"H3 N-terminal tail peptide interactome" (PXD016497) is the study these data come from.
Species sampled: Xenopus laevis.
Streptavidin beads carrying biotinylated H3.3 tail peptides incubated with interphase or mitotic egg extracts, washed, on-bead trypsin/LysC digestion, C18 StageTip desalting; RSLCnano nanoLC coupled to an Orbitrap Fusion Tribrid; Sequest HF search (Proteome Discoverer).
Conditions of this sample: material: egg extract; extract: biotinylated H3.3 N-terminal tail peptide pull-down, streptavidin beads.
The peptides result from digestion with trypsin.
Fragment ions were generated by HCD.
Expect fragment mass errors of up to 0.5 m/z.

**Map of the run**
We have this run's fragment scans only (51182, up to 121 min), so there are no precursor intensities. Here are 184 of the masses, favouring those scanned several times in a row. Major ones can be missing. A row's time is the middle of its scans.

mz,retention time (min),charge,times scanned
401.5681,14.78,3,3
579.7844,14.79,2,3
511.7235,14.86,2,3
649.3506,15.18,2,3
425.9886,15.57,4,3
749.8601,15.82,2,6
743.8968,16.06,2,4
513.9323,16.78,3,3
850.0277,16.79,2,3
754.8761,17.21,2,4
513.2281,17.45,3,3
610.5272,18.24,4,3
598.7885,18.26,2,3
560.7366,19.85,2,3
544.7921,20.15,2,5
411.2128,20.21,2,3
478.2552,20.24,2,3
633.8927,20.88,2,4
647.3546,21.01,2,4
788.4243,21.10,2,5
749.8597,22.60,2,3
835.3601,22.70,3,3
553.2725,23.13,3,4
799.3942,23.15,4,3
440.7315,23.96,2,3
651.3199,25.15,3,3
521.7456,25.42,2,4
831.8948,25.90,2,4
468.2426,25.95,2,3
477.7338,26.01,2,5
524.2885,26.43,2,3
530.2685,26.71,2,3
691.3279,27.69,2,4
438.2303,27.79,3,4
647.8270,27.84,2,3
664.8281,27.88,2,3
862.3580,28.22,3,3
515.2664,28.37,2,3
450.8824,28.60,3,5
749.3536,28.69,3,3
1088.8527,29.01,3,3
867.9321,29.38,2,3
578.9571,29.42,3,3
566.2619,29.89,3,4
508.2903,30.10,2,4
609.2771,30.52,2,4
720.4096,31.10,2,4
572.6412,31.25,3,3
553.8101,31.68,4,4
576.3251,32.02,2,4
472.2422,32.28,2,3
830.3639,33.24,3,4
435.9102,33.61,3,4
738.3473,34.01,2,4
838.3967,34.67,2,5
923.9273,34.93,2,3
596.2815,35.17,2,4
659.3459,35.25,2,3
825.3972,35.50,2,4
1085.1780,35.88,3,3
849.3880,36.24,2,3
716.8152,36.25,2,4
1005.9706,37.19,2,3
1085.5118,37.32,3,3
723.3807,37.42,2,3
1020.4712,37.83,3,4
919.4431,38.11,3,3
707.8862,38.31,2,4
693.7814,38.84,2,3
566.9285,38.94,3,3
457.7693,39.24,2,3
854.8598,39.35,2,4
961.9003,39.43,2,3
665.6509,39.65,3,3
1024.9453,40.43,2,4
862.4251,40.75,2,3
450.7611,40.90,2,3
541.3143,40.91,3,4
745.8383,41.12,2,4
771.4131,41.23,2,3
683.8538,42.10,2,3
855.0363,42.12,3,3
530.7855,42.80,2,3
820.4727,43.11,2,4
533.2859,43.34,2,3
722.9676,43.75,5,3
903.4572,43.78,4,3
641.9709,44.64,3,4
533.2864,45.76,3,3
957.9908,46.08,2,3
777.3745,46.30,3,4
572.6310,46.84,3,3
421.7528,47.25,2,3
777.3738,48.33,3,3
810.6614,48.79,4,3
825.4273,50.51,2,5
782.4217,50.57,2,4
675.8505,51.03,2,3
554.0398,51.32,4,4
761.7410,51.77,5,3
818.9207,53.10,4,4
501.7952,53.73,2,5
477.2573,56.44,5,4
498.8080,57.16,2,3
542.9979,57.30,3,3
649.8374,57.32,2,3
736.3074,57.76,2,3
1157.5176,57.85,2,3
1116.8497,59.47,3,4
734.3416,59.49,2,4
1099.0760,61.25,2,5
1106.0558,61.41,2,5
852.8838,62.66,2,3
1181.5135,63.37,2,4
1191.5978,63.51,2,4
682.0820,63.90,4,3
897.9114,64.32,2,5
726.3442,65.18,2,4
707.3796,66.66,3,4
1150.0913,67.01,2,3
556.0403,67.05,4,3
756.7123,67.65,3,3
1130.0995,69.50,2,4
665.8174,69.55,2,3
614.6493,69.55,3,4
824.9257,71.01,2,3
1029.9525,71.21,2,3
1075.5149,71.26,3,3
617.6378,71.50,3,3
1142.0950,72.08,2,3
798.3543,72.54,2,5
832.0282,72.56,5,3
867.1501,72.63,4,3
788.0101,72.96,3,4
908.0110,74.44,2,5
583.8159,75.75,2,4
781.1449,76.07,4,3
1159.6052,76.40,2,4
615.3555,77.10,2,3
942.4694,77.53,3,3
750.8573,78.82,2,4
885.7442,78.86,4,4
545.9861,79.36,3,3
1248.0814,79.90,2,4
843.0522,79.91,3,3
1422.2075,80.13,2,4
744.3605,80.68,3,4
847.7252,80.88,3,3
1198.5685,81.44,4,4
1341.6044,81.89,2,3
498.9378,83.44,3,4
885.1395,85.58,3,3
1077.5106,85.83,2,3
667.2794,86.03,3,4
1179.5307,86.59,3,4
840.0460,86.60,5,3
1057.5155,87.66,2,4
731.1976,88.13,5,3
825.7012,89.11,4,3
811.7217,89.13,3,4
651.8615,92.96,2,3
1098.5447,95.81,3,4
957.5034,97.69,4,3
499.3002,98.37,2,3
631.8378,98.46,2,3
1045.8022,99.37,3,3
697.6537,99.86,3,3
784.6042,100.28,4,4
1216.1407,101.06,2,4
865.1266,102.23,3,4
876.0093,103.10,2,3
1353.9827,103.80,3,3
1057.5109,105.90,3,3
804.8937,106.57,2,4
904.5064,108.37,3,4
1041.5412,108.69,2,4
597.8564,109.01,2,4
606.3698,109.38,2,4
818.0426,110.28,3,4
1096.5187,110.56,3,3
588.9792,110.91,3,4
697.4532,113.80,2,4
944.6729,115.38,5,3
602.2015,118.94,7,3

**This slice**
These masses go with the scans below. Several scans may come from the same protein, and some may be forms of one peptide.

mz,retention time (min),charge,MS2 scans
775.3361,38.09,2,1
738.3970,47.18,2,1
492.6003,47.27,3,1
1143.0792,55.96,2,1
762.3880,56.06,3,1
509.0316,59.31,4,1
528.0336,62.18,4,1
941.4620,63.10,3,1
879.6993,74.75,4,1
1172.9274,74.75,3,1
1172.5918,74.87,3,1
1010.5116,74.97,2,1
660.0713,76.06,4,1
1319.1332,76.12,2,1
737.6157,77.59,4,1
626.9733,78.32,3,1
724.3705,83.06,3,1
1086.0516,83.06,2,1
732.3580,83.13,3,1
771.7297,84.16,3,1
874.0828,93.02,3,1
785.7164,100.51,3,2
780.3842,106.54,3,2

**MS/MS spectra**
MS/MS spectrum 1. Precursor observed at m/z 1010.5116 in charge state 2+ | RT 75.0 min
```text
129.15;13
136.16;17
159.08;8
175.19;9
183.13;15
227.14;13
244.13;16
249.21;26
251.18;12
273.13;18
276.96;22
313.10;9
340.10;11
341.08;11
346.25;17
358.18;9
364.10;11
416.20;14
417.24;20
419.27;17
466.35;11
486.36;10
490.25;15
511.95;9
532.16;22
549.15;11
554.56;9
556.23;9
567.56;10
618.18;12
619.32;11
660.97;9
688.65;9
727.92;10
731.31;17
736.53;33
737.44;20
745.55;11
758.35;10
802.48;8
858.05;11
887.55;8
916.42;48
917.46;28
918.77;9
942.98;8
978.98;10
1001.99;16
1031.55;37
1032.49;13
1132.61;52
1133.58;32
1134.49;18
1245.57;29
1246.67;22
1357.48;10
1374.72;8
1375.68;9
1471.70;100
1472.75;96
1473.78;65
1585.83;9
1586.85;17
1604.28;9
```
Peaks accounted for: [(175.19, "y(1) +R"), (419.27, "y(3) +ML"), (490.25, "y(4) +A"), (618.18, "y(5) +Q"), (731.31, "y(6) +I"), (916.42, "y(8) +GQ"), (1031.55, "y(9) +D"), (1132.61, "y(10) +T"), (1245.57, "y(11) +L"), (1374.72, "y(12) +E"), (1471.70, "y(13) +P"), (736.53, "y(13)^2"), (1585.83, "y(14) +N"), (276.96, "b(2) +IY"), (364.10, "b(3) +S"), (549.15, "b(5) +AN"), (346.25, "b(3)-18"), (417.24, "b(4)-18"), (532.16, "b(5)-17"), (758.35, "b(7)-17"), (249.21, "a(2)"), (136.16, "imm(Y)"), (917.46, "y(8) 13C"), (1032.49, "y(9) 13C"), (1133.58, "y(10) 13C"), (1246.67, "y(11) 13C"), (1375.68, "y(12) 13C"), (1472.75, "y(13) 13C")]
Candidate peptides:
1. IYSANPELTDGQIQAMLR (prob. 99%)
From: acetyl-CoA carboxylase (acaca.S, A0A1L8H7I7)

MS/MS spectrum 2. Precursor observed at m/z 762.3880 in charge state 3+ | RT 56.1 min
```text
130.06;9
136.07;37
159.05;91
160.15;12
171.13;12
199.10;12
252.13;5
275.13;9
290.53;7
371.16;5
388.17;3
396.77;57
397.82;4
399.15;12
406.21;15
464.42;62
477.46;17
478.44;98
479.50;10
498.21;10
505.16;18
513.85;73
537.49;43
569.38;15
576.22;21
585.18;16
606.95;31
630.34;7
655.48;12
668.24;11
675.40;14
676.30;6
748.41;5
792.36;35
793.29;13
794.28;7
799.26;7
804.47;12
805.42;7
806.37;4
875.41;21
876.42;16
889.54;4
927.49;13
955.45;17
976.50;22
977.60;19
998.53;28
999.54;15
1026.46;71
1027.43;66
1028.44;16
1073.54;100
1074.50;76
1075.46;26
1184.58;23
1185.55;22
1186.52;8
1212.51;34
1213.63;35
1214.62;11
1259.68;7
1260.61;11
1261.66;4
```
Peaks accounted for: [(275.13, "y(3) +GAK"), (406.21, "y(4) +M"), (505.16, "y(5) +V"), (576.22, "y(6) +A"), (675.40, "y(7) +V"), (875.41, "y(9) +AE"), (976.50, "y(10) +T"), (1073.54, "y(11) +P"), (537.49, "y(11)^2"), (1259.68, "y(12) +W"), (630.34, "y(12)^2"), (792.36, "b(7)"), (396.77, "b(7)^2"), (955.45, "b(8) +Y"), (478.44, "b(8)^2"), (1026.46, "b(9) +A"), (513.85, "b(9)^2"), (1212.51, "b(10) +W"), (606.95, "b(10)^2"), (655.48, "b(11)^2 +P"), (130.06, "y(1)-17"), (388.17, "y(4)-18"), (804.47, "y(8) or y(15)^2"), (136.07, "imm(Y)"), (159.05, "imm(W)"), (676.30, "y(7) 13C"), (793.29, "b(7) 13C")]
Candidate peptides:
1. HLRGDVNYAWPTAEVAVMGAK (prob. 99%)
From: Propionyl-CoA carboxylase beta chain, mitochondrial (XELAEV_18027978mg, A0A974CYU0)

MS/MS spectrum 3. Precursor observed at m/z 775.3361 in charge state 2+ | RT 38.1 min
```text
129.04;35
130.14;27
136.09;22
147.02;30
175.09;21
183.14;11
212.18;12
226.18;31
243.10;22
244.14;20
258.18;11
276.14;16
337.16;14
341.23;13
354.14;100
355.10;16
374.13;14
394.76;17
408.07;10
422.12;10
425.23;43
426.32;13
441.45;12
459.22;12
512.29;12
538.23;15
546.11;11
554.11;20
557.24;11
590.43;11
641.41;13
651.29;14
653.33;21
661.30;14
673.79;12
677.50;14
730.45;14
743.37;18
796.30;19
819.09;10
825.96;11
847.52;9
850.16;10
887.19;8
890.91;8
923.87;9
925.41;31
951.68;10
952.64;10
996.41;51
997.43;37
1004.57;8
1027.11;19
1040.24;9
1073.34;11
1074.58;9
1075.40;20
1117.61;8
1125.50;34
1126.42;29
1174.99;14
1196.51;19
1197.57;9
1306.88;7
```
Peaks accounted for: [(147.02, "y(1) +K"), (276.14, "y(2) +E"), (538.23, "y(4) +YV"), (796.30, "y(6) +EE"), (925.41, "y(7) +E"), (996.41, "y(8) +A"), (1125.50, "y(9) +E"), (1196.51, "y(10) +A"), (226.18, "b(2) +(pyro)-QN"), (354.14, "b(3) +Q"), (425.23, "b(4) +A"), (554.11, "b(5) +E"), (129.04, "y(1)-18"), (337.16, "b(3)-17"), (408.07, "b(4)-17"), (136.09, "imm(Y)"), (355.10, "b(3) 13C"), (426.32, "b(4) 13C"), (997.43, "y(8) 13C"), (1126.42, "y(9) 13C"), (1197.57, "y(10) 13C")]
Candidate peptides:
1. (pyro)-QNQAEAEEEYVEK (prob. 99%)
From: Propionyl-CoA carboxylase beta chain, mitochondrial (XELAEV_18027978mg, A0A974CYU0)

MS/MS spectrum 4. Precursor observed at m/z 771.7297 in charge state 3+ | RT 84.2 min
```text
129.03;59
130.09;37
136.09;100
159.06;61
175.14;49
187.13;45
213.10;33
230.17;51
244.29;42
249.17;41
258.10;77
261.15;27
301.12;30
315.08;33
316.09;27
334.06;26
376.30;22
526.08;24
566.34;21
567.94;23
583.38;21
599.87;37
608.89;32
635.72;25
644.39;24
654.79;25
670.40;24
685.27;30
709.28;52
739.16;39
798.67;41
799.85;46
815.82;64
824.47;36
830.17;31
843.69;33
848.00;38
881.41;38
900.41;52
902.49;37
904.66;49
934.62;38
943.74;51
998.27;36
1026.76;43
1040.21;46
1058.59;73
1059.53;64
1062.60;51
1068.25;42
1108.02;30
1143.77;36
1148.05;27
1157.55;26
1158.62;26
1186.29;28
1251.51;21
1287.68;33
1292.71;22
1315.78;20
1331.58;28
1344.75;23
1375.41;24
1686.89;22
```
Peaks accounted for: [(376.30, "y(3) +KTK"), (739.16, "y(6) +TFD"), (902.49, "y(7) +Y"), (1058.59, "y(9) +GV"), (1157.55, "y(10) +V"), (843.69, "y(15)^2"), (900.41, "y(16)^2 +I"), (943.74, "y(17)^2 +S"), (258.10, "b(2) +WA"), (315.08, "b(3) +G"), (685.27, "b(7)"), (129.03, "y(1)-18"), (230.17, "a(2)"), (136.09, "imm(Y)"), (159.06, "imm(W)")]
Candidate peptides:
1. WAGLSIGQDVEVGVYTFDKTK (prob. 99%)
From: Vesicle-fusing ATPase (nsf.L, A0A8J1LQF9)

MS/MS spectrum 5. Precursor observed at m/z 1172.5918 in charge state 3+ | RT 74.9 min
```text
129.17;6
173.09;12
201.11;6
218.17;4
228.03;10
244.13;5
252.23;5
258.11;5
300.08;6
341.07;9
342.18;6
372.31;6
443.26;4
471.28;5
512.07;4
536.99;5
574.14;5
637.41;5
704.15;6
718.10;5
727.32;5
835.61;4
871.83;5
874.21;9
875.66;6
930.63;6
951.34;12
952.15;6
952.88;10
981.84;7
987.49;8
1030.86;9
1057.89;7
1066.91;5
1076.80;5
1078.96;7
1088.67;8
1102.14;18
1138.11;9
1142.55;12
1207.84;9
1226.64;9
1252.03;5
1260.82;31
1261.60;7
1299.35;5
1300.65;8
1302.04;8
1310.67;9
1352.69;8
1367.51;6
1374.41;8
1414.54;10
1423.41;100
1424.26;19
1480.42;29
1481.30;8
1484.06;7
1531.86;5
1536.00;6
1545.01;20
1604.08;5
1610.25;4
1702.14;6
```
Peaks accounted for: [(372.31, "y(6)^2"), (704.15, "y(12)^2"), (952.88, "y(16)^2"), (1102.14, "y(19)^2 +SIV"), (1260.82, "y(22)^2 +AMD"), (1310.67, "y(23)^2 +V"), (874.21, "y(23)^3"), (1423.41, "y(25)^2 +PE"), (1480.42, "y(26)^2 +N"), (987.49, "y(26)^3"), (1545.01, "y(27)^2 +E"), (201.11, "b(2) +SL"), (300.08, "b(3) +V"), (173.09, "a(2)"), (1414.54, "y(25)-18^2 or y(25)-17^2")]
Candidate peptides:
1. SLVQENPEVAMDSIVHMTQHISPTQRAEIVR (prob. 90%)
From: acetyl-CoA carboxylase (acaca.S, A0A1L8H7I7)

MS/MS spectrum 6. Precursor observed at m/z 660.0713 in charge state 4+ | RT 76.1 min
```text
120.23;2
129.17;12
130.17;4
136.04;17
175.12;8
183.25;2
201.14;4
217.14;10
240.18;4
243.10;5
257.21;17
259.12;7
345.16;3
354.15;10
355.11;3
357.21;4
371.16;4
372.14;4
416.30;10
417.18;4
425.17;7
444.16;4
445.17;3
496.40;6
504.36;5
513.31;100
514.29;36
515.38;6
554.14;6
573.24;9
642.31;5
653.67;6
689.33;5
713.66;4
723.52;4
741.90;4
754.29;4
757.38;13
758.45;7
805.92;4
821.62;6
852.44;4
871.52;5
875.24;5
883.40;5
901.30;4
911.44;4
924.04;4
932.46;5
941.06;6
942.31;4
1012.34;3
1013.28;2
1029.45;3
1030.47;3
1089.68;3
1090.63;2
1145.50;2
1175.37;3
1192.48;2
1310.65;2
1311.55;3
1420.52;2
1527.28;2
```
Peaks accounted for: [(175.12, "y(1) +R"), (345.16, "y(3) +AV"), (416.30, "y(4) +A"), (513.31, "y(5) +P"), (757.38, "y(7) +PF"), (871.52, "y(8) +N"), (723.52, "y(13)^2"), (243.10, "b(2) +QN"), (371.16, "b(3) +Q"), (642.31, "b(6) +AEA"), (1029.45, "b(9) +EEE"), (1192.48, "b(10) +Y"), (1420.52, "b(12) +VE"), (941.06, "b(16)^2"), (496.40, "y(5)-17"), (354.15, "b(3)-17"), (425.17, "b(4)-17"), (554.14, "b(5)-17"), (754.29, "b(7)-17"), (883.40, "b(8)-17"), (1012.34, "b(9)-17"), (1175.37, "b(10)-17"), (257.21, "y(2)-17 or y(5)^2"), (120.23, "imm(F)"), (136.04, "imm(Y)"), (355.11, "b(3)-17 13C"), (417.18, "y(4) 13C"), (514.29, "y(5) 13C"), (758.45, "y(7) 13C"), (1013.28, "b(9)-17 13C")]
Candidate peptides:
1. QNQAEAEEEYVEKFANPFPAAVR (prob. 99%)
From: Propionyl-CoA carboxylase beta chain, mitochondrial (XELAEV_18027978mg, A0A974CYU0)

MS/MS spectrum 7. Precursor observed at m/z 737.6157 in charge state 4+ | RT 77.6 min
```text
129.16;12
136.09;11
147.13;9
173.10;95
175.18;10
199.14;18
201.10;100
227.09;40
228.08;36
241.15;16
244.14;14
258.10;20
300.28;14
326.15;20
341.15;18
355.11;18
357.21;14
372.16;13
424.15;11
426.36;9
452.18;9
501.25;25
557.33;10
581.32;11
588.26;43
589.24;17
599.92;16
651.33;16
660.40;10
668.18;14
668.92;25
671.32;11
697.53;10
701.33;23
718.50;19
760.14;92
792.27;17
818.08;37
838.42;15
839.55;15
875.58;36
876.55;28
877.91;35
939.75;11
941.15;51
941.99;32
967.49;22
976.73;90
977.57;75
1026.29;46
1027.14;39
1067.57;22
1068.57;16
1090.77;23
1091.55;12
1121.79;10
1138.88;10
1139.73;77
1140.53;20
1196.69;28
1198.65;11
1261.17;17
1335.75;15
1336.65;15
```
Compared with scan 5, the neutral mass is about 568.32 Da lighter. Recurring here: scan 5's b(2) and b(3). Moved by the same mass, divided by the ion's charge: that scan's y(19)^2 to 818.08 (y(14)^2 here), y(22)^2 to 976.73 (y(17)^2 here), y(23)^2 to 1026.29 (y(18)^2 here).
Peaks accounted for: [(175.18, "y(1) +R"), (501.25, "y(4) +PTQ"), (588.26, "y(5) +S"), (701.33, "y(6) +I"), (838.42, "y(7) +H"), (1067.57, "y(9) +TQ"), (1335.75, "y(11) +HM"), (818.08, "y(14)^2 +SIV"), (976.73, "y(17)^2 +AMD"), (651.33, "y(17)^3"), (1026.29, "y(18)^2 +V"), (1090.77, "y(19)^2 +E"), (760.14, "y(20)^3 +P"), (201.10, "b(2) +SL"), (300.28, "b(3) +V"), (557.33, "b(5) +QE"), (671.32, "b(6) +N"), (967.49, "y(17)-18^2"), (173.10, "a(2)"), (599.92, "y(10)^2 or b(11)^2"), (875.58, "y(15)^2 or b(16)^2"), (941.15, "y(16)^2 or b(17)^2"), (1198.65, "y(10) or b(11)"), (589.24, "y(5) 13C"), (1068.57, "y(9) 13C"), (1336.65, "y(11) 13C")]
Candidate peptides:
1. SLVQENPEVAMDSIVHMTQHISPTQR (prob. 99%)
From: acetyl-CoA carboxylase (acaca.S, A0A1L8H7I7)

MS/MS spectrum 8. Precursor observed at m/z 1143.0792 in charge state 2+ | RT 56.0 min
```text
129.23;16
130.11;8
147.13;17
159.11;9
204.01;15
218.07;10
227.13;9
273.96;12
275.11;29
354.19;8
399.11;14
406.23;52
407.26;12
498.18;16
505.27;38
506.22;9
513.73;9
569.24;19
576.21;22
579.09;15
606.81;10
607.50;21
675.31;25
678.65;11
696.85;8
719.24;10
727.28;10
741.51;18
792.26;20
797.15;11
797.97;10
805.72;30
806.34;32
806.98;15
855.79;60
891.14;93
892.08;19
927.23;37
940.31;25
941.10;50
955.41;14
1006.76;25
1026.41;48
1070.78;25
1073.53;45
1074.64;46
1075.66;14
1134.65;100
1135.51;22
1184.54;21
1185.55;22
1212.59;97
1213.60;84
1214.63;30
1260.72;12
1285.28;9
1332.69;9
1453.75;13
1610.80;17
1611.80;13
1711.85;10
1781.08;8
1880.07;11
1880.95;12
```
The same neutral mass as scan 2, at another charge and at about the same time. Shared peaks include scan 2's b(10), b(10)^2, y(3), y(4), y(5), y(6), y(7) and y(11).
Peaks accounted for: [(147.13, "y(1) +K"), (218.07, "y(2) +A"), (275.11, "y(3) +G"), (406.23, "y(4) +M"), (505.27, "y(5) +V"), (576.21, "y(6) +A"), (675.31, "y(7) +V"), (1073.53, "y(11)"), (1074.64, "y(20)^2"), (792.26, "b(7)"), (955.41, "b(8) +Y"), (1026.41, "b(9) +A"), (1212.59, "b(10) +W"), (606.81, "b(10)^2"), (741.51, "b(13)^2 +PTA"), (1610.80, "b(14) +E"), (806.34, "b(14)^2"), (855.79, "b(15)^2 +V"), (891.14, "b(16)^2 +A"), (696.85, "b(12)-18^2"), (1184.54, "a(10)"), (159.11, "imm(W)"), (506.22, "y(5) 13C"), (1213.60, "b(10) 13C"), (1611.80, "b(14) 13C")]
Candidate peptides:
1. HLRGDVNYAWPTAEVAVMGAK (prob. 99%)
From: Propionyl-CoA carboxylase beta chain, mitochondrial (XELAEV_18027978mg, A0A974CYU0)

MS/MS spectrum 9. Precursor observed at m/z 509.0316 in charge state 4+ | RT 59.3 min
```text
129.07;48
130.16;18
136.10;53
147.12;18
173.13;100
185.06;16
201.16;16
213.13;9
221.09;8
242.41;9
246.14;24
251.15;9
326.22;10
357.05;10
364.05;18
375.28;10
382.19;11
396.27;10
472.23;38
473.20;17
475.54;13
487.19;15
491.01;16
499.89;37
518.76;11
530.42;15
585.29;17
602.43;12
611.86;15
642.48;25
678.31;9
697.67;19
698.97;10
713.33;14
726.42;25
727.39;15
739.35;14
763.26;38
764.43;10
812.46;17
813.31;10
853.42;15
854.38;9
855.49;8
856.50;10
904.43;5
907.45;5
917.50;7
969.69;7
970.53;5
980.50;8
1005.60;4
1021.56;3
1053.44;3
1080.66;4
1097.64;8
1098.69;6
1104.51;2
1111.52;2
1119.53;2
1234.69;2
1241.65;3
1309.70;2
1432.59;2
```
Peaks accounted for: [(147.12, "y(1) +K"), (246.14, "y(2) +V"), (375.28, "y(3) +E"), (472.23, "y(4) +P"), (585.29, "y(5) +I"), (713.33, "y(6) +K"), (812.46, "y(7) +V"), (980.50, "y(9) +PA"), (491.01, "y(9)^2"), (1241.65, "y(11) +FN"), (678.31, "y(12)^2 +L"), (726.42, "y(13)^2 +P"), (530.42, "y(14)^3 +H"), (201.16, "b(2) +SL"), (1053.44, "b(9)"), (129.07, "y(1)-18"), (602.43, "b(11)-18^2"), (173.13, "a(2)"), (813.31, "y(7) 13C")]
Candidate peptides:
1. SLEDHPLFNPAVKIPEVK (prob. 99%)
From: ATP-dependent RNA helicase dhx29 (dhx29, A3KMI0)

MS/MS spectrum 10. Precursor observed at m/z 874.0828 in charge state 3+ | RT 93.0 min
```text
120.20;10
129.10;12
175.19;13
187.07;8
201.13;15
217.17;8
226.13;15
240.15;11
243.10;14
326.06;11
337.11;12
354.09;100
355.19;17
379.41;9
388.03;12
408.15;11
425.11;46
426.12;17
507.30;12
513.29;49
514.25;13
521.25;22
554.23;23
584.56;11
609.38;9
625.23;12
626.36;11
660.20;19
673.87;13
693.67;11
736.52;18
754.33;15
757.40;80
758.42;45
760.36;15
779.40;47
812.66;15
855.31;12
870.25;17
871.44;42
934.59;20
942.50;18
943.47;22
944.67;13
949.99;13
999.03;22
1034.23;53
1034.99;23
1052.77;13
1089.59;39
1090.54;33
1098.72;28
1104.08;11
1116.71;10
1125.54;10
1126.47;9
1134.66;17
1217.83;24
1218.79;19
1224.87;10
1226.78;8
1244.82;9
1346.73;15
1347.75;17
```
Against scan 6, this peptide measures about 17.03 Da lighter. Shared peaks include that scan's y(1), y(5), y(7) and y(8). Moved by the same mass: scan 6's b(2) to 226.13, b(3) to 354.09, b(6) to 625.23.
Peaks accounted for: [(175.19, "y(1) +R"), (513.29, "y(5)"), (757.40, "y(7) +PF"), (379.41, "y(7)^2"), (871.44, "y(8) +N"), (942.50, "y(9) +A"), (1089.59, "y(10) +F"), (609.38, "y(11)^2 +K"), (1346.73, "y(12) +E"), (673.87, "y(12)^2"), (1034.23, "y(18)^2"), (1098.72, "y(19)^2 +E"), (226.13, "b(2) +(pyro)-QN"), (354.09, "b(3) +Q"), (425.11, "b(4) +A"), (554.23, "b(5) +E"), (625.23, "b(6) +A"), (754.33, "b(7) +E"), (337.11, "b(3)-17"), (408.15, "b(4)-17"), (326.06, "a(3)"), (855.31, "a(8)"), (120.20, "imm(F)"), (355.19, "b(3) 13C"), (426.12, "b(4) 13C"), (514.25, "y(5) 13C"), (758.42, "y(7) 13C"), (1090.54, "y(10) 13C")]
Candidate peptides:
1. (pyro)-QNQAEAEEEYVEKFANPFPAAVR (prob. 99%)
From: Propionyl-CoA carboxylase beta chain, mitochondrial (XELAEV_18027978mg, A0A974CYU0)

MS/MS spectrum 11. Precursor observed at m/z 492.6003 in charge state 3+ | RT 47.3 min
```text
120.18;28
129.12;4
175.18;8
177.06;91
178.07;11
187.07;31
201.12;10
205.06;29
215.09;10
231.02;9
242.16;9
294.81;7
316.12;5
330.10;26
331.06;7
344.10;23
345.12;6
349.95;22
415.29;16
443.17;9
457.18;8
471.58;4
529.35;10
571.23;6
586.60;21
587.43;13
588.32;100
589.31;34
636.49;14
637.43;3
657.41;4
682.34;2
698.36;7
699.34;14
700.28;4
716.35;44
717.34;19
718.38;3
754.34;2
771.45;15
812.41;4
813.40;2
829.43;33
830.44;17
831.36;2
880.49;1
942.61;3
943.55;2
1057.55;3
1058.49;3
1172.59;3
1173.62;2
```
Peaks accounted for: [(175.18, "y(1) +R"), (588.32, "y(5)"), (294.81, "y(5)^2"), (716.35, "y(6) +Q"), (829.43, "y(7) +I"), (415.29, "y(7)^2"), (942.61, "y(8) +I"), (1057.55, "y(9) +D"), (529.35, "y(9)^2"), (1172.59, "y(10) +D"), (586.60, "y(10)^2"), (636.49, "y(11)^2 +V"), (205.06, "b(2) +GF"), (571.23, "y(5)-17"), (698.36, "y(6)-18"), (699.34, "y(6)-17"), (349.95, "y(6)-18^2"), (812.41, "y(7)-17"), (187.07, "b(2)-18"), (177.06, "a(2)"), (120.18, "imm(F)"), (589.31, "y(5) 13C"), (700.28, "y(6)-17 13C"), (717.34, "y(6) 13C"), (813.40, "y(7)-17 13C"), (830.44, "y(7) 13C"), (1173.62, "y(10) 13C")]
Candidate peptides:
1. GFVDDIIQPSKTR (prob. 99%)
From: Propionyl-CoA carboxylase beta chain, mitochondrial (XELAEV_18027978mg, A0A974CYU0)

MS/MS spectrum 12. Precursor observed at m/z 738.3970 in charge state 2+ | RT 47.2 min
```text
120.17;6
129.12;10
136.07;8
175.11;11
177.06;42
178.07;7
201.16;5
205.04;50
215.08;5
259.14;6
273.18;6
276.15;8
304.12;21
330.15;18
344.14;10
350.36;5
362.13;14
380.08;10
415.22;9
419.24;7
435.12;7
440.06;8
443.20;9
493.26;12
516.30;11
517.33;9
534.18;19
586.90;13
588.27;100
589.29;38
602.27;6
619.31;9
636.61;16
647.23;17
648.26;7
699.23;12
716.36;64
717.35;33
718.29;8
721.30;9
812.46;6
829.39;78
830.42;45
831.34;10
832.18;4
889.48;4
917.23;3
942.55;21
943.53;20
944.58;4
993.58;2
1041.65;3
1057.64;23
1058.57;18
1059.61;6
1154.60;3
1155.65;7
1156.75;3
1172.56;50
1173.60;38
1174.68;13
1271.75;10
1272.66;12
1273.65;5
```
Same neutral mass as scan 11, at another charge and at about the same time. Recurring here: that scan's y(6), y(7), y(7)^2, y(8), y(9), y(10), y(10)^2 and y(11)^2.
Peaks accounted for: [(175.11, "y(1) +R"), (588.27, "y(5)"), (716.36, "y(6) +Q"), (829.39, "y(7) +I"), (415.22, "y(7)^2"), (942.55, "y(8) +I"), (1057.64, "y(9) +D"), (1172.56, "y(10) +D"), (586.90, "y(10)^2"), (1271.75, "y(11) +V"), (636.61, "y(11)^2"), (205.04, "b(2) +GF"), (304.12, "b(3) +V"), (419.24, "b(4) +D"), (534.18, "b(5) +D"), (647.23, "b(6) +I"), (259.14, "y(2)-17"), (812.46, "y(7)-17"), (1154.60, "y(10)-18"), (1155.65, "y(10)-17"), (516.30, "b(5)-18"), (177.06, "a(2)"), (619.31, "a(6)"), (276.15, "y(2) or a(3)"), (120.17, "imm(F)"), (589.29, "y(5) 13C"), (648.26, "b(6) 13C"), (717.35, "y(6) 13C"), (830.42, "y(7) 13C"), (1058.57, "y(9) 13C"), (1156.75, "y(10)-17 13C"), (1173.60, "y(10) 13C")]
Candidate peptides:
1. GFVDDIIQPSKTR (prob. 99%)
From: Propionyl-CoA carboxylase beta chain, mitochondrial (XELAEV_18027978mg, A0A974CYU0)

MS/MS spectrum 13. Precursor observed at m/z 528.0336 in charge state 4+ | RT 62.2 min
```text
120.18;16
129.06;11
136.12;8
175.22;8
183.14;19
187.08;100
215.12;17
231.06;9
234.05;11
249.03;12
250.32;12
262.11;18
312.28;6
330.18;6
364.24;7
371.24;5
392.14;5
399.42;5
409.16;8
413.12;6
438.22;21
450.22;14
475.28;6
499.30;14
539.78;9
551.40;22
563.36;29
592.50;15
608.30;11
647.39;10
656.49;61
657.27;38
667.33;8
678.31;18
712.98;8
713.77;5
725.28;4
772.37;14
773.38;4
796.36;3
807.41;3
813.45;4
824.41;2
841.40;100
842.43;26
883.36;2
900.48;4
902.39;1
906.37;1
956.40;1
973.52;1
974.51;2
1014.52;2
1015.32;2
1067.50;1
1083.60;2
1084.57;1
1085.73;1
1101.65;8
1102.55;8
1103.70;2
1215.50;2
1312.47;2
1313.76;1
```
Peaks accounted for: [(499.30, "y(4)"), (250.32, "y(4)^2"), (772.37, "y(7) +DSA"), (900.48, "y(8) +K"), (1014.52, "y(9) +N"), (1101.65, "y(10) +S"), (551.40, "y(10)^2"), (608.30, "y(11)^2 +L"), (656.49, "y(12)^2 +P"), (438.22, "y(12)^3"), (712.98, "y(13)^2 +L"), (129.06, "y(1)-18"), (883.36, "y(8)-17"), (647.39, "y(12)-18^2"), (667.33, "b(5)-18"), (249.03, "a(2)"), (120.18, "imm(F)"), (773.38, "y(7) 13C"), (1015.32, "y(9) 13C")]
Candidate peptides:
1. EFFNFLPLSNKDSAPVRK (prob. 99%)
From: Propionyl-CoA carboxylase beta chain, mitochondrial (XELAEV_18027978mg, A0A974CYU0)

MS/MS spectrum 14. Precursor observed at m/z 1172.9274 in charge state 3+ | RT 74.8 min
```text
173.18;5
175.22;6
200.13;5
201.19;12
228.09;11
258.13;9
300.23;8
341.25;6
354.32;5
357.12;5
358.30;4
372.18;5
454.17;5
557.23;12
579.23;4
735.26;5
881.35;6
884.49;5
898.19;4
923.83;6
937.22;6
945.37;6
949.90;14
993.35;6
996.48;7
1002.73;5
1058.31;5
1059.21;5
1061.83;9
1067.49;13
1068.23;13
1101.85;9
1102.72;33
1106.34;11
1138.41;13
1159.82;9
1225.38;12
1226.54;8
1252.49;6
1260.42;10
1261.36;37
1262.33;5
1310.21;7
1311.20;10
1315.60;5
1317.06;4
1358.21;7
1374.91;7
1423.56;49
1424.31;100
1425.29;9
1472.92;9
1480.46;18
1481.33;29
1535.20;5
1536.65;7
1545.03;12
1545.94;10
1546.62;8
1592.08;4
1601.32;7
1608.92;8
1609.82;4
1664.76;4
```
Peaks accounted for: [(175.22, "y(1) +R"), (372.18, "y(6)^2"), (579.23, "y(10)^2"), (884.49, "y(15)^2"), (1002.73, "y(17)^2 +VH"), (1059.21, "y(18)^2 +I"), (1102.72, "y(19)^2 +S"), (1159.82, "y(20)^2 +D"), (1225.38, "y(21)^2 +M"), (1261.36, "y(22)^2 +A"), (1423.56, "y(25)^2 +PEV"), (949.90, "y(25)^3"), (1480.46, "y(26)^2 +N"), (1545.03, "y(27)^2 +E"), (1106.34, "y(29)^3 +VQ"), (201.19, "b(2) +SL"), (300.23, "b(3) +V"), (557.23, "b(5) +QE"), (996.48, "b(9)"), (1067.49, "b(10) +A"), (173.18, "a(2)")]
Candidate peptides:
1. SLVQENPEVAMDSIVHMTQHISPTQ(deam)RAEIVR (prob. 50%)
2. SLVQENPEVAMDSIVHMTQ(deam)HISPTQRAEIVR (prob. 30%)
3. SLVQENPEVAMDSIVHMTQHISPTQRAEIVR picked at isotope +1 (prob. 5%)
From: acetyl-CoA carboxylase (acaca.S, A0A1L8H7I7)

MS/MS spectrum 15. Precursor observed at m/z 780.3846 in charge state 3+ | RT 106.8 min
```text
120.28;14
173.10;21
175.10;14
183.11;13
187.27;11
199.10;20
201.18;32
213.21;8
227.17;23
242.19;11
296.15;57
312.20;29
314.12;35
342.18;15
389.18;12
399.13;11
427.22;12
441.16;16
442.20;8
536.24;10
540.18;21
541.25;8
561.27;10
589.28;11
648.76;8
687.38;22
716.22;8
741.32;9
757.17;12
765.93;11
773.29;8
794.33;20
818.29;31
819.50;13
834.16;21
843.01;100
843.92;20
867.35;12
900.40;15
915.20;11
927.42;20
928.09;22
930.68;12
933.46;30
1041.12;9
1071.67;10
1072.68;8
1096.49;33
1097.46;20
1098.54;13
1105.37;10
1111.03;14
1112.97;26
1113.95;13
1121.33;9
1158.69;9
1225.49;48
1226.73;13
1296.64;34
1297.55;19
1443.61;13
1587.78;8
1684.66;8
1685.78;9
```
Peaks accounted for: [(175.10, "y(1) +R"), (312.20, "y(2) +H"), (441.16, "y(3) +E"), (540.18, "y(4) +V"), (687.38, "y(5) +F"), (818.29, "y(6) +M"), (933.46, "y(7) +D"), (1096.49, "y(8) +Y"), (1225.49, "y(9) +E"), (1296.64, "y(10) +A"), (648.76, "y(10)^2"), (1443.61, "y(11) +F"), (765.93, "y(12)^2 +S"), (1587.78, "y(13) +G"), (794.33, "y(13)^2"), (1684.66, "y(14) +P"), (843.01, "y(14)^2"), (201.18, "b(2) +IS"), (314.12, "b(3) +L"), (427.22, "b(4) +L"), (183.11, "b(2)-18"), (296.15, "b(3)-18"), (173.10, "a(2)"), (900.40, "y(15)^2 or b(16)^2"), (120.28, "imm(F)"), (541.25, "y(4) 13C"), (1097.46, "y(8) 13C"), (1297.55, "y(10) 13C"), (1685.78, "y(14) 13C")]
Candidate peptides:
1. ISLLLDPGSFAEYDMFVEHR (prob. 99%)
From: Propionyl-CoA carboxylase beta chain, mitochondrial (XELAEV_18027978mg, A0A974CYU0)

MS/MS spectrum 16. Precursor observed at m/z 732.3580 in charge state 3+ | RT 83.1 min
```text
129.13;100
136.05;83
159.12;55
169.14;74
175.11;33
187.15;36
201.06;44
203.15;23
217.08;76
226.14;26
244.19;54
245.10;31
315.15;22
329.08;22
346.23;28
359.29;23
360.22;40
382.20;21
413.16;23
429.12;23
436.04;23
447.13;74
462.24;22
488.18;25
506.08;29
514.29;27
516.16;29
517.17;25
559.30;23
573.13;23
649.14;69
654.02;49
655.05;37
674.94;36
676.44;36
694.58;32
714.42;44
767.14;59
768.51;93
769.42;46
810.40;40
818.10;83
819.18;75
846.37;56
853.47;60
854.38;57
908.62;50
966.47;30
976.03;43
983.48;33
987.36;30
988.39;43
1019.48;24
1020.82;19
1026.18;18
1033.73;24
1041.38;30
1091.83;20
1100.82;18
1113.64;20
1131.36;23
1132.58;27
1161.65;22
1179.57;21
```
Peaks accounted for: [(175.11, "y(1) +R"), (447.13, "y(5)"), (983.48, "y(10)"), (1179.57, "y(12) +PV"), (1041.38, "y(21)^2"), (488.18, "b(4)"), (559.30, "b(5) +A"), (1113.64, "b(11)"), (429.12, "y(5)-18"), (217.08, "a(2)"), (360.22, "y(4) or b(3)")]
Candidate peptides:
1. IMDQAVMVGAPVIGLNDSGGAR with an aluminium ion in place of three protons (+23.958 Da); the site is not settled (prob. 90%)
From: Propionyl-CoA carboxylase beta chain, mitochondrial (XELAEV_18027978mg, A0A974CYU0)

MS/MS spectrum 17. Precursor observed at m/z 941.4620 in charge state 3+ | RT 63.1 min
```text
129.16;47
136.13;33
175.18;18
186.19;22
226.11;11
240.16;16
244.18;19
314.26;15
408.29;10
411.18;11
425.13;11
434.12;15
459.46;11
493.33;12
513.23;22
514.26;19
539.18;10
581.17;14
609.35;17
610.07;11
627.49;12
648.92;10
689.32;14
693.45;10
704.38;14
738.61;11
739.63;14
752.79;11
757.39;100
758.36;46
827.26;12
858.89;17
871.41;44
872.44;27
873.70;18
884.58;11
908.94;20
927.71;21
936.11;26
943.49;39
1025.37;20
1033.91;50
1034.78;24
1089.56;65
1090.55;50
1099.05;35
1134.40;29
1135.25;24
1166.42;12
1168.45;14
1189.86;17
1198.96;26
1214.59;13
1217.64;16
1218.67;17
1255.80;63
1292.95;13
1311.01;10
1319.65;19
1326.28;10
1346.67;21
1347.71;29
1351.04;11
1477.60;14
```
Against scan 6, the neutral mass is about 185.11 Da heavier. Shared peaks include scan 6's y(1), y(5), y(7) and y(8). Shifted by that mass: scan 6's b(9) to 1214.59 (b(11) here).
Peaks accounted for: [(175.18, "y(1) +R"), (513.23, "y(5)"), (757.39, "y(7) +PF"), (871.41, "y(8) +N"), (1089.56, "y(10) +FA"), (1217.64, "y(11) +K"), (1346.67, "y(12) +E"), (1134.40, "y(20)^2"), (186.19, "b(2) +GK"), (1214.59, "b(11)"), (411.18, "b(4)-17"), (539.18, "b(5)-17"), (314.26, "b(6)^2 or b(3)"), (609.35, "y(11)^2 or b(6)-18"), (689.32, "b(12)^2 or b(18)^3"), (858.89, "b(15)-17^2 or b(15)-18^2"), (1033.91, "y(18)^2 or b(18)^2"), (136.13, "imm(Y)"), (758.36, "y(7) 13C"), (872.44, "y(8) 13C"), (1090.55, "y(10) 13C")]
Candidate peptides:
1. GKQNQAEAEEEYVEKFANPFPAAVR (prob. 99%)
From: Propionyl-CoA carboxylase beta chain, mitochondrial (XELAEV_18027978mg, A0A974CYU0)

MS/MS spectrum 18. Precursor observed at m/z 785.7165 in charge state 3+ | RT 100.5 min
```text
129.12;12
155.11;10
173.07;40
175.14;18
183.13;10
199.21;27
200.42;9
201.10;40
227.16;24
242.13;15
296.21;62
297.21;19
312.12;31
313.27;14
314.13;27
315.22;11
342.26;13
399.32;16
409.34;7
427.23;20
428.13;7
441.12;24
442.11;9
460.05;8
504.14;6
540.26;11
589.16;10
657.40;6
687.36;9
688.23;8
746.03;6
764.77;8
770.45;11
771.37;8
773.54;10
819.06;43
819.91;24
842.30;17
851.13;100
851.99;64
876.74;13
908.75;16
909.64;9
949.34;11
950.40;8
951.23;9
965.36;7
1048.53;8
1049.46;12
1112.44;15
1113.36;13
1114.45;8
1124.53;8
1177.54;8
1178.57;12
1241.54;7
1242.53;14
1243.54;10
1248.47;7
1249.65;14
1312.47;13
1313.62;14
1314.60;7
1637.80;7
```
Compared with scan 15, the neutral mass is about 16.00 Da heavier. The peaks in common include scan 15's b(2), b(3), b(4), y(1), y(2), y(3), y(4) and y(5). Shifted by that mass, divided by the ion's charge: scan 15's y(7) to 949.34, y(8) to 1112.44, y(9) to 1241.54, y(10) to 1312.47, y(14)^2 to 851.13.
Peaks accounted for: [(175.14, "y(1) +R"), (312.12, "y(2) +H"), (441.12, "y(3) +E"), (540.26, "y(4) +V"), (687.36, "y(5) +F"), (949.34, "y(7) +DM(ox)"), (1112.44, "y(8) +Y"), (1241.54, "y(9) +E"), (1312.47, "y(10) +A"), (851.13, "y(14)^2"), (965.36, "y(16)^2 +LD"), (201.10, "b(2) +IS"), (314.13, "b(3) +L"), (427.23, "b(4) +L"), (764.77, "y(12)-18^2"), (183.13, "b(2)-18"), (296.21, "b(3)-18"), (409.34, "b(4)-18"), (173.07, "a(2)"), (842.30, "y(14)-17^2 or y(14)-18^2"), (908.75, "y(15)^2 or b(16)^2"), (428.13, "b(4) 13C"), (442.11, "y(3) 13C"), (950.40, "y(7) 13C"), (1113.36, "y(8) 13C")]
Candidate peptides:
1. ISLLLDPGSFAEYDM(ox)FVEHR (prob. 99%)
From: Propionyl-CoA carboxylase beta chain, mitochondrial (XELAEV_18027978mg, A0A974CYU0)

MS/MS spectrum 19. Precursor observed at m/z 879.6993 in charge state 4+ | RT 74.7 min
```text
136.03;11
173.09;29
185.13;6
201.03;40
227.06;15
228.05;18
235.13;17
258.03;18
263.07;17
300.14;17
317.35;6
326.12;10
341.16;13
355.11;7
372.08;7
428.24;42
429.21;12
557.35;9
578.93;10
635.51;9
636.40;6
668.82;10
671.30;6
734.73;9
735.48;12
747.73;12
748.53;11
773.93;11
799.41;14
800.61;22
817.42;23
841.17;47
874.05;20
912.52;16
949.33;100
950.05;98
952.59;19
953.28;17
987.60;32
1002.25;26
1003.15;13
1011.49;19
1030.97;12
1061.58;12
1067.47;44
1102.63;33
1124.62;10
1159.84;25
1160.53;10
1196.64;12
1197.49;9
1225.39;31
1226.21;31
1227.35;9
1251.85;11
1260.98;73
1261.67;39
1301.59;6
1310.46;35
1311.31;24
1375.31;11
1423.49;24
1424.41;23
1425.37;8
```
Same neutral mass as scan 5, at another charge and at about the same time. The peaks in common include that scan's b(3), y(6)^2, y(16)^2, y(22)^2, y(23)^2, y(23)^3, y(25)^2 and y(26)^3.
Peaks accounted for: [(372.08, "y(6)^2"), (578.93, "y(10)^2"), (952.59, "y(16)^2"), (1002.25, "y(17)^2 +V"), (1159.84, "y(20)^2 +DSI"), (1225.39, "y(21)^2 +M"), (817.42, "y(21)^3"), (1260.98, "y(22)^2 +A"), (841.17, "y(22)^3"), (1310.46, "y(23)^2 +V"), (874.05, "y(23)^3"), (1423.49, "y(25)^2 +PE"), (949.33, "y(25)^3"), (987.60, "y(26)^3 +N"), (201.03, "b(2) +SL"), (300.14, "b(3) +V"), (428.24, "b(4) +Q"), (557.35, "b(5) +E"), (671.30, "b(6) +N"), (1067.47, "b(10)"), (185.13, "y(3)-18^2"), (173.09, "a(2)"), (635.51, "y(11)^2 or y(16)^3"), (429.21, "b(4) 13C")]
Candidate peptides:
1. SLVQENPEVAMDSIVHMTQHISPTQRAEIVR (prob. 99%)
From: acetyl-CoA carboxylase (acaca.S, A0A1L8H7I7)

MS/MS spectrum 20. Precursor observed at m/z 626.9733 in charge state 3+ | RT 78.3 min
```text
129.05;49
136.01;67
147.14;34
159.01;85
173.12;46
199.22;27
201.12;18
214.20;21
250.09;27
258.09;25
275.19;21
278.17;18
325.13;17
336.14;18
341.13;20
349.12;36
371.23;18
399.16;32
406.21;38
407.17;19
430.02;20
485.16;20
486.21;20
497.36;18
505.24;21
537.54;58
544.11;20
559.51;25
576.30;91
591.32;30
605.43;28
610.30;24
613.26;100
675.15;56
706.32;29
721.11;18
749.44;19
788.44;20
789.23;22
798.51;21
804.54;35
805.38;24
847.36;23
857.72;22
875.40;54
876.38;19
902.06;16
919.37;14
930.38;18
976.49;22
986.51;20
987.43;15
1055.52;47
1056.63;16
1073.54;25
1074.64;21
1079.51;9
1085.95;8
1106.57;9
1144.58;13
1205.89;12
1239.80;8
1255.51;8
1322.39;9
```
Compared with scan 2, this peptide measures about 406.24 Da lighter. Recurring here: that scan's y(3), y(4), y(5), y(6), y(9), y(10), y(11) and y(11)^2.
Peaks accounted for: [(147.14, "y(1) +K"), (275.19, "y(3) +GA"), (406.21, "y(4) +M"), (505.24, "y(5) +V"), (576.30, "y(6) +A"), (875.40, "y(9) +AEV"), (976.49, "y(10) +T"), (1073.54, "y(11) +P"), (537.54, "y(11)^2"), (173.12, "b(2) +GD"), (129.05, "y(1)-18"), (201.12, "y(2)-17"), (258.09, "y(3)-17"), (789.23, "b(7)-17"), (804.54, "y(15)^2 or y(8)"), (136.01, "imm(Y)"), (159.01, "imm(W)"), (876.38, "y(9) 13C"), (1074.64, "y(11) 13C")]
Candidate peptides:
1. GDVNYAWPTAEVAVMGAK (prob. 99%)
From: Propionyl-CoA carboxylase beta chain, mitochondrial (XELAEV_18027978mg, A0A974CYU0)

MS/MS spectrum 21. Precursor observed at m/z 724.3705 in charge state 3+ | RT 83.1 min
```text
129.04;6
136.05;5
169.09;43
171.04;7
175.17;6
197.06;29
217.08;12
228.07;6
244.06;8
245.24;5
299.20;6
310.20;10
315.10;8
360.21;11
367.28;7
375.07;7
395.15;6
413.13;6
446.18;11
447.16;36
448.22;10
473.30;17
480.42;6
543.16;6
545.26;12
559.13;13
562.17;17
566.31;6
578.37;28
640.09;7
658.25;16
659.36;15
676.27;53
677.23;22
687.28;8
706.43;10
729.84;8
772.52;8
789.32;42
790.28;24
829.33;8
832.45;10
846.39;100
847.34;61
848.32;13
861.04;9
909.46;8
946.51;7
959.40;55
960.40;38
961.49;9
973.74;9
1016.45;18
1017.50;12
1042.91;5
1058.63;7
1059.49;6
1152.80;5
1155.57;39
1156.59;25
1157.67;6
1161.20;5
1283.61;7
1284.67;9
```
Compared with scan 16, this peptide measures about 23.96 Da lighter. Recurring here: that scan's b(5), y(1) and y(5). Shifted by that mass: scan 16's y(10) to 959.40, y(12) to 1155.57.
Peaks accounted for: [(175.17, "y(1) +R"), (447.16, "y(5)"), (562.17, "y(6) +D"), (676.27, "y(7) +N"), (846.39, "y(9) +GL"), (959.40, "y(10) +I"), (480.42, "y(10)^2"), (1058.63, "y(11) +V"), (1155.57, "y(12) +P"), (578.37, "y(12)^2"), (1283.61, "y(14) +GA"), (559.13, "b(5)"), (658.25, "b(6) +V"), (473.30, "b(9)^2 +MVG"), (1016.45, "b(10) +A"), (545.26, "y(6)-17"), (829.33, "y(9)-17"), (217.08, "a(2)"), (360.21, "y(4) or b(3)"), (789.32, "y(8) or b(7)"), (448.22, "y(5) 13C"), (677.23, "y(7) 13C"), (847.34, "y(9) 13C"), (960.40, "y(10) 13C"), (1017.50, "b(10) 13C"), (1156.59, "y(12) 13C")]
Candidate peptides:
1. IMDQAVMVGAPVIGLNDSGGAR (prob. 99%)
From: Propionyl-CoA carboxylase beta chain, mitochondrial (XELAEV_18027978mg, A0A974CYU0)

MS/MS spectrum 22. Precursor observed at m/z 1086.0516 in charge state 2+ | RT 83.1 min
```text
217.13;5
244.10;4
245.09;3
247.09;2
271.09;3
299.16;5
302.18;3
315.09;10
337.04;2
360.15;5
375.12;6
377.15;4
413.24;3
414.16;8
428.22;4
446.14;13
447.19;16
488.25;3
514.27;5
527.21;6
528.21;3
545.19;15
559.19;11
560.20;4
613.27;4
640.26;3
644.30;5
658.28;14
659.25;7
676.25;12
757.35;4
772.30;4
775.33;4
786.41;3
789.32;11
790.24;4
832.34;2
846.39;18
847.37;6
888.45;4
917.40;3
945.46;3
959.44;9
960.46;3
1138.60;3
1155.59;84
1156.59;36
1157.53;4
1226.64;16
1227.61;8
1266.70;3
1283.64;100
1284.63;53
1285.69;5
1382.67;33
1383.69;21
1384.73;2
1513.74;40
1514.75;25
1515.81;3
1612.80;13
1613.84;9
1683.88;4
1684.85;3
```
Same neutral mass as scan 21, at another charge and at about the same time. Recurring here: that scan's b(5), b(6), y(5), y(7), y(9), y(10), y(12) and y(14).
Peaks accounted for: [(447.19, "y(5)"), (676.25, "y(7) +ND"), (846.39, "y(9) +GL"), (959.44, "y(10) +I"), (1155.59, "y(12) +PV"), (1226.64, "y(13) +A"), (1283.64, "y(14) +G"), (1382.67, "y(15) +V"), (1513.74, "y(16) +M"), (757.35, "y(16)^2"), (1612.80, "y(17) +V"), (1683.88, "y(18) +A"), (245.09, "b(2) +IM"), (488.25, "b(4) +DQ"), (559.19, "b(5) +A"), (658.28, "b(6) +V"), (888.45, "b(8) +MV"), (945.46, "b(9) +G"), (545.19, "y(6)-17"), (1138.60, "y(12)-17"), (640.26, "b(6)-18"), (217.13, "a(2)"), (917.40, "a(9)"), (789.32, "y(8) or b(7)"), (560.20, "b(5) 13C"), (847.37, "y(9) 13C"), (960.46, "y(10) 13C"), (1156.59, "y(12) 13C"), (1227.61, "y(13) 13C"), (1284.63, "y(14) 13C"), (1383.69, "y(15) 13C"), (1514.75, "y(16) 13C"), (1613.84, "y(17) 13C"), (1684.85, "y(18) 13C")]
Candidate peptides:
1. IMDQAVMVGAPVIGLNDSGGAR (prob. 99%)
From: Propionyl-CoA carboxylase beta chain, mitochondrial (XELAEV_18027978mg, A0A974CYU0)

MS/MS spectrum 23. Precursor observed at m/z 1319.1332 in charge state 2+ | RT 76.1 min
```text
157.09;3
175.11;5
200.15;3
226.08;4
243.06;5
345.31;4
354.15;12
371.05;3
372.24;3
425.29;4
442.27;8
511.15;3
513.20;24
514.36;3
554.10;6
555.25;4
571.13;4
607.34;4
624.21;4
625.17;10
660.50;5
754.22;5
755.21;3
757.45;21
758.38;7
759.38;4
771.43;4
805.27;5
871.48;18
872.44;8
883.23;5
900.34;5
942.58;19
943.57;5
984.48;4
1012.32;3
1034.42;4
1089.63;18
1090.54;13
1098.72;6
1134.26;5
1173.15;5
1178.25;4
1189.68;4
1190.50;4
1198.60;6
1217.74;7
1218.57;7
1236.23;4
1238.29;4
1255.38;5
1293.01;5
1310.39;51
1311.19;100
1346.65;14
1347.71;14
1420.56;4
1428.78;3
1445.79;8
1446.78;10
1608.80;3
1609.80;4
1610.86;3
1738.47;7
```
Same neutral mass as scan 6, at another charge and at about the same time. Recurring here: scan 6's b(2), b(3), b(12), y(1), y(3), y(5), y(7) and y(8).
Peaks accounted for: [(175.11, "y(1) +R"), (345.31, "y(3) +AV"), (513.20, "y(5) +PA"), (660.50, "y(6) +F"), (757.45, "y(7) +P"), (871.48, "y(8) +N"), (942.58, "y(9) +A"), (1089.63, "y(10) +F"), (1217.74, "y(11) +K"), (1346.65, "y(12) +E"), (1445.79, "y(13) +V"), (1608.80, "y(14) +Y"), (1098.72, "y(19)^2"), (1134.26, "y(20)^2 +A"), (1255.38, "y(22)^2 +NQ"), (243.06, "b(2) +QN"), (371.05, "b(3) +Q"), (442.27, "b(4) +A"), (571.13, "b(5) +E"), (771.43, "b(7) +AE"), (900.34, "b(8) +E"), (1420.56, "b(12)"), (157.09, "y(1)-18"), (1428.78, "y(13)-17"), (226.08, "b(2)-17"), (354.15, "b(3)-17"), (425.29, "b(4)-17"), (554.10, "b(5)-17"), (624.21, "b(6)-18"), (625.17, "b(6)-17"), (754.22, "b(7)-17"), (883.23, "b(8)-17"), (1012.32, "b(9)-17"), (1310.39, "p-18^2"), (514.36, "y(5) 13C"), (755.21, "b(7)-17 13C"), (758.38, "y(7) 13C"), (943.57, "y(9) 13C"), (1090.54, "y(10) 13C"), (1347.71, "y(12) 13C")]
Candidate peptides:
1. QNQAEAEEEYVEKFANPFPAAVR (prob. 99%)
From: Propionyl-CoA carboxylase beta chain, mitochondrial (XELAEV_18027978mg, A0A974CYU0)

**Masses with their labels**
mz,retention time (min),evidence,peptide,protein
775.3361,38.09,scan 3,(pyro)-QNQAEAEEEYVEK,"Propionyl-CoA carboxylase beta chain, mitochondrial (A0A974CYU0)"
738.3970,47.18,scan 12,GFVDDIIQPSKTR,"Propionyl-CoA carboxylase beta chain, mitochondrial (A0A974CYU0)"
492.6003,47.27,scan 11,GFVDDIIQPSKTR,"Propionyl-CoA carboxylase beta chain, mitochondrial (A0A974CYU0)"
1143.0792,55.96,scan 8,HLRGDVNYAWPTAEVAVMGAK,"Propionyl-CoA carboxylase beta chain, mitochondrial (A0A974CYU0)"
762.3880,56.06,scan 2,HLRGDVNYAWPTAEVAVMGAK,"Propionyl-CoA carboxylase beta chain, mitochondrial (A0A974CYU0)"
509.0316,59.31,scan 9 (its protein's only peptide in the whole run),SLEDHPLFNPAVKIPEVK,dhx29 (rests on one peptide)
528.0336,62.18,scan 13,EFFNFLPLSNKDSAPVRK,"Propionyl-CoA carboxylase beta chain, mitochondrial (A0A974CYU0)"
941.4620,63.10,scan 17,GKQNQAEAEEEYVEKFANPFPAAVR,"Propionyl-CoA carboxylase beta chain, mitochondrial (A0A974CYU0)"
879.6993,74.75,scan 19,SLVQENPEVAMDSIVHMTQHISPTQRAEIVR,acaca.S
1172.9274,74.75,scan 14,SLVQENPEVAMDSIVHMTQHISPTQ(deam)RAEIVR (modification uncertain),acaca.S
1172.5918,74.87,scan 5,SLVQENPEVAMDSIVHMTQHISPTQRAEIVR,acaca.S
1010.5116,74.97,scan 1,IYSANPELTDGQIQAMLR,acaca.S
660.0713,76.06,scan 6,QNQAEAEEEYVEKFANPFPAAVR,"Propionyl-CoA carboxylase beta chain, mitochondrial (A0A974CYU0)"
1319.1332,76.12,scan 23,QNQAEAEEEYVEKFANPFPAAVR,"Propionyl-CoA carboxylase beta chain, mitochondrial (A0A974CYU0)"
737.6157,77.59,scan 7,SLVQENPEVAMDSIVHMTQHISPTQR,acaca.S
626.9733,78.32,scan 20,GDVNYAWPTAEVAVMGAK,"Propionyl-CoA carboxylase beta chain, mitochondrial (A0A974CYU0)"
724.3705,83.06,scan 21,IMDQAVMVGAPVIGLNDSGGAR,"Propionyl-CoA carboxylase beta chain, mitochondrial (A0A974CYU0)"
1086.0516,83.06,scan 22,IMDQAVMVGAPVIGLNDSGGAR,"Propionyl-CoA carboxylase beta chain, mitochondrial (A0A974CYU0)"
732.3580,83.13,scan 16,"IMDQAVMVGAPVIGLNDSGGAR plus an aluminium ion in place of three protons (+23.958 Da), site not determined","Propionyl-CoA carboxylase beta chain, mitochondrial (A0A974CYU0)"
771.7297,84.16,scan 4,WAGLSIGQDVEVGVYTFDKTK,nsf.L
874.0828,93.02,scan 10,(pyro)-QNQAEAEEEYVEKFANPFPAAVR,"Propionyl-CoA carboxylase beta chain, mitochondrial (A0A974CYU0)"
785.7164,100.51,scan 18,ISLLLDPGSFAEYDM(ox)FVEHR,"Propionyl-CoA carboxylase beta chain, mitochondrial (A0A974CYU0)"
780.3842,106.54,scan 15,ISLLLDPGSFAEYDMFVEHR,"Propionyl-CoA carboxylase beta chain, mitochondrial (A0A974CYU0)"

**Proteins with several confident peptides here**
- Scans 1, 5, 7, 14 and 19: 3 peptides of acetyl-CoA carboxylase (acaca.S, A0A1L8H7I7). These scans cover residues 2234-2251 and 2308-2338 of its 2349 residues.
- Scans 2, 3, 6, 8, 10, 11, 12, 13, 15, 16, 17, 18, 20, 21, 22 and 23: 9 peptides of Propionyl-CoA carboxylase beta chain, mitochondrial (XELAEV_18027978mg, A0A974CYU0). These scans cover residues 72-91, 146-167, 275-292, 448-468 and 477-514 of its 541 residues.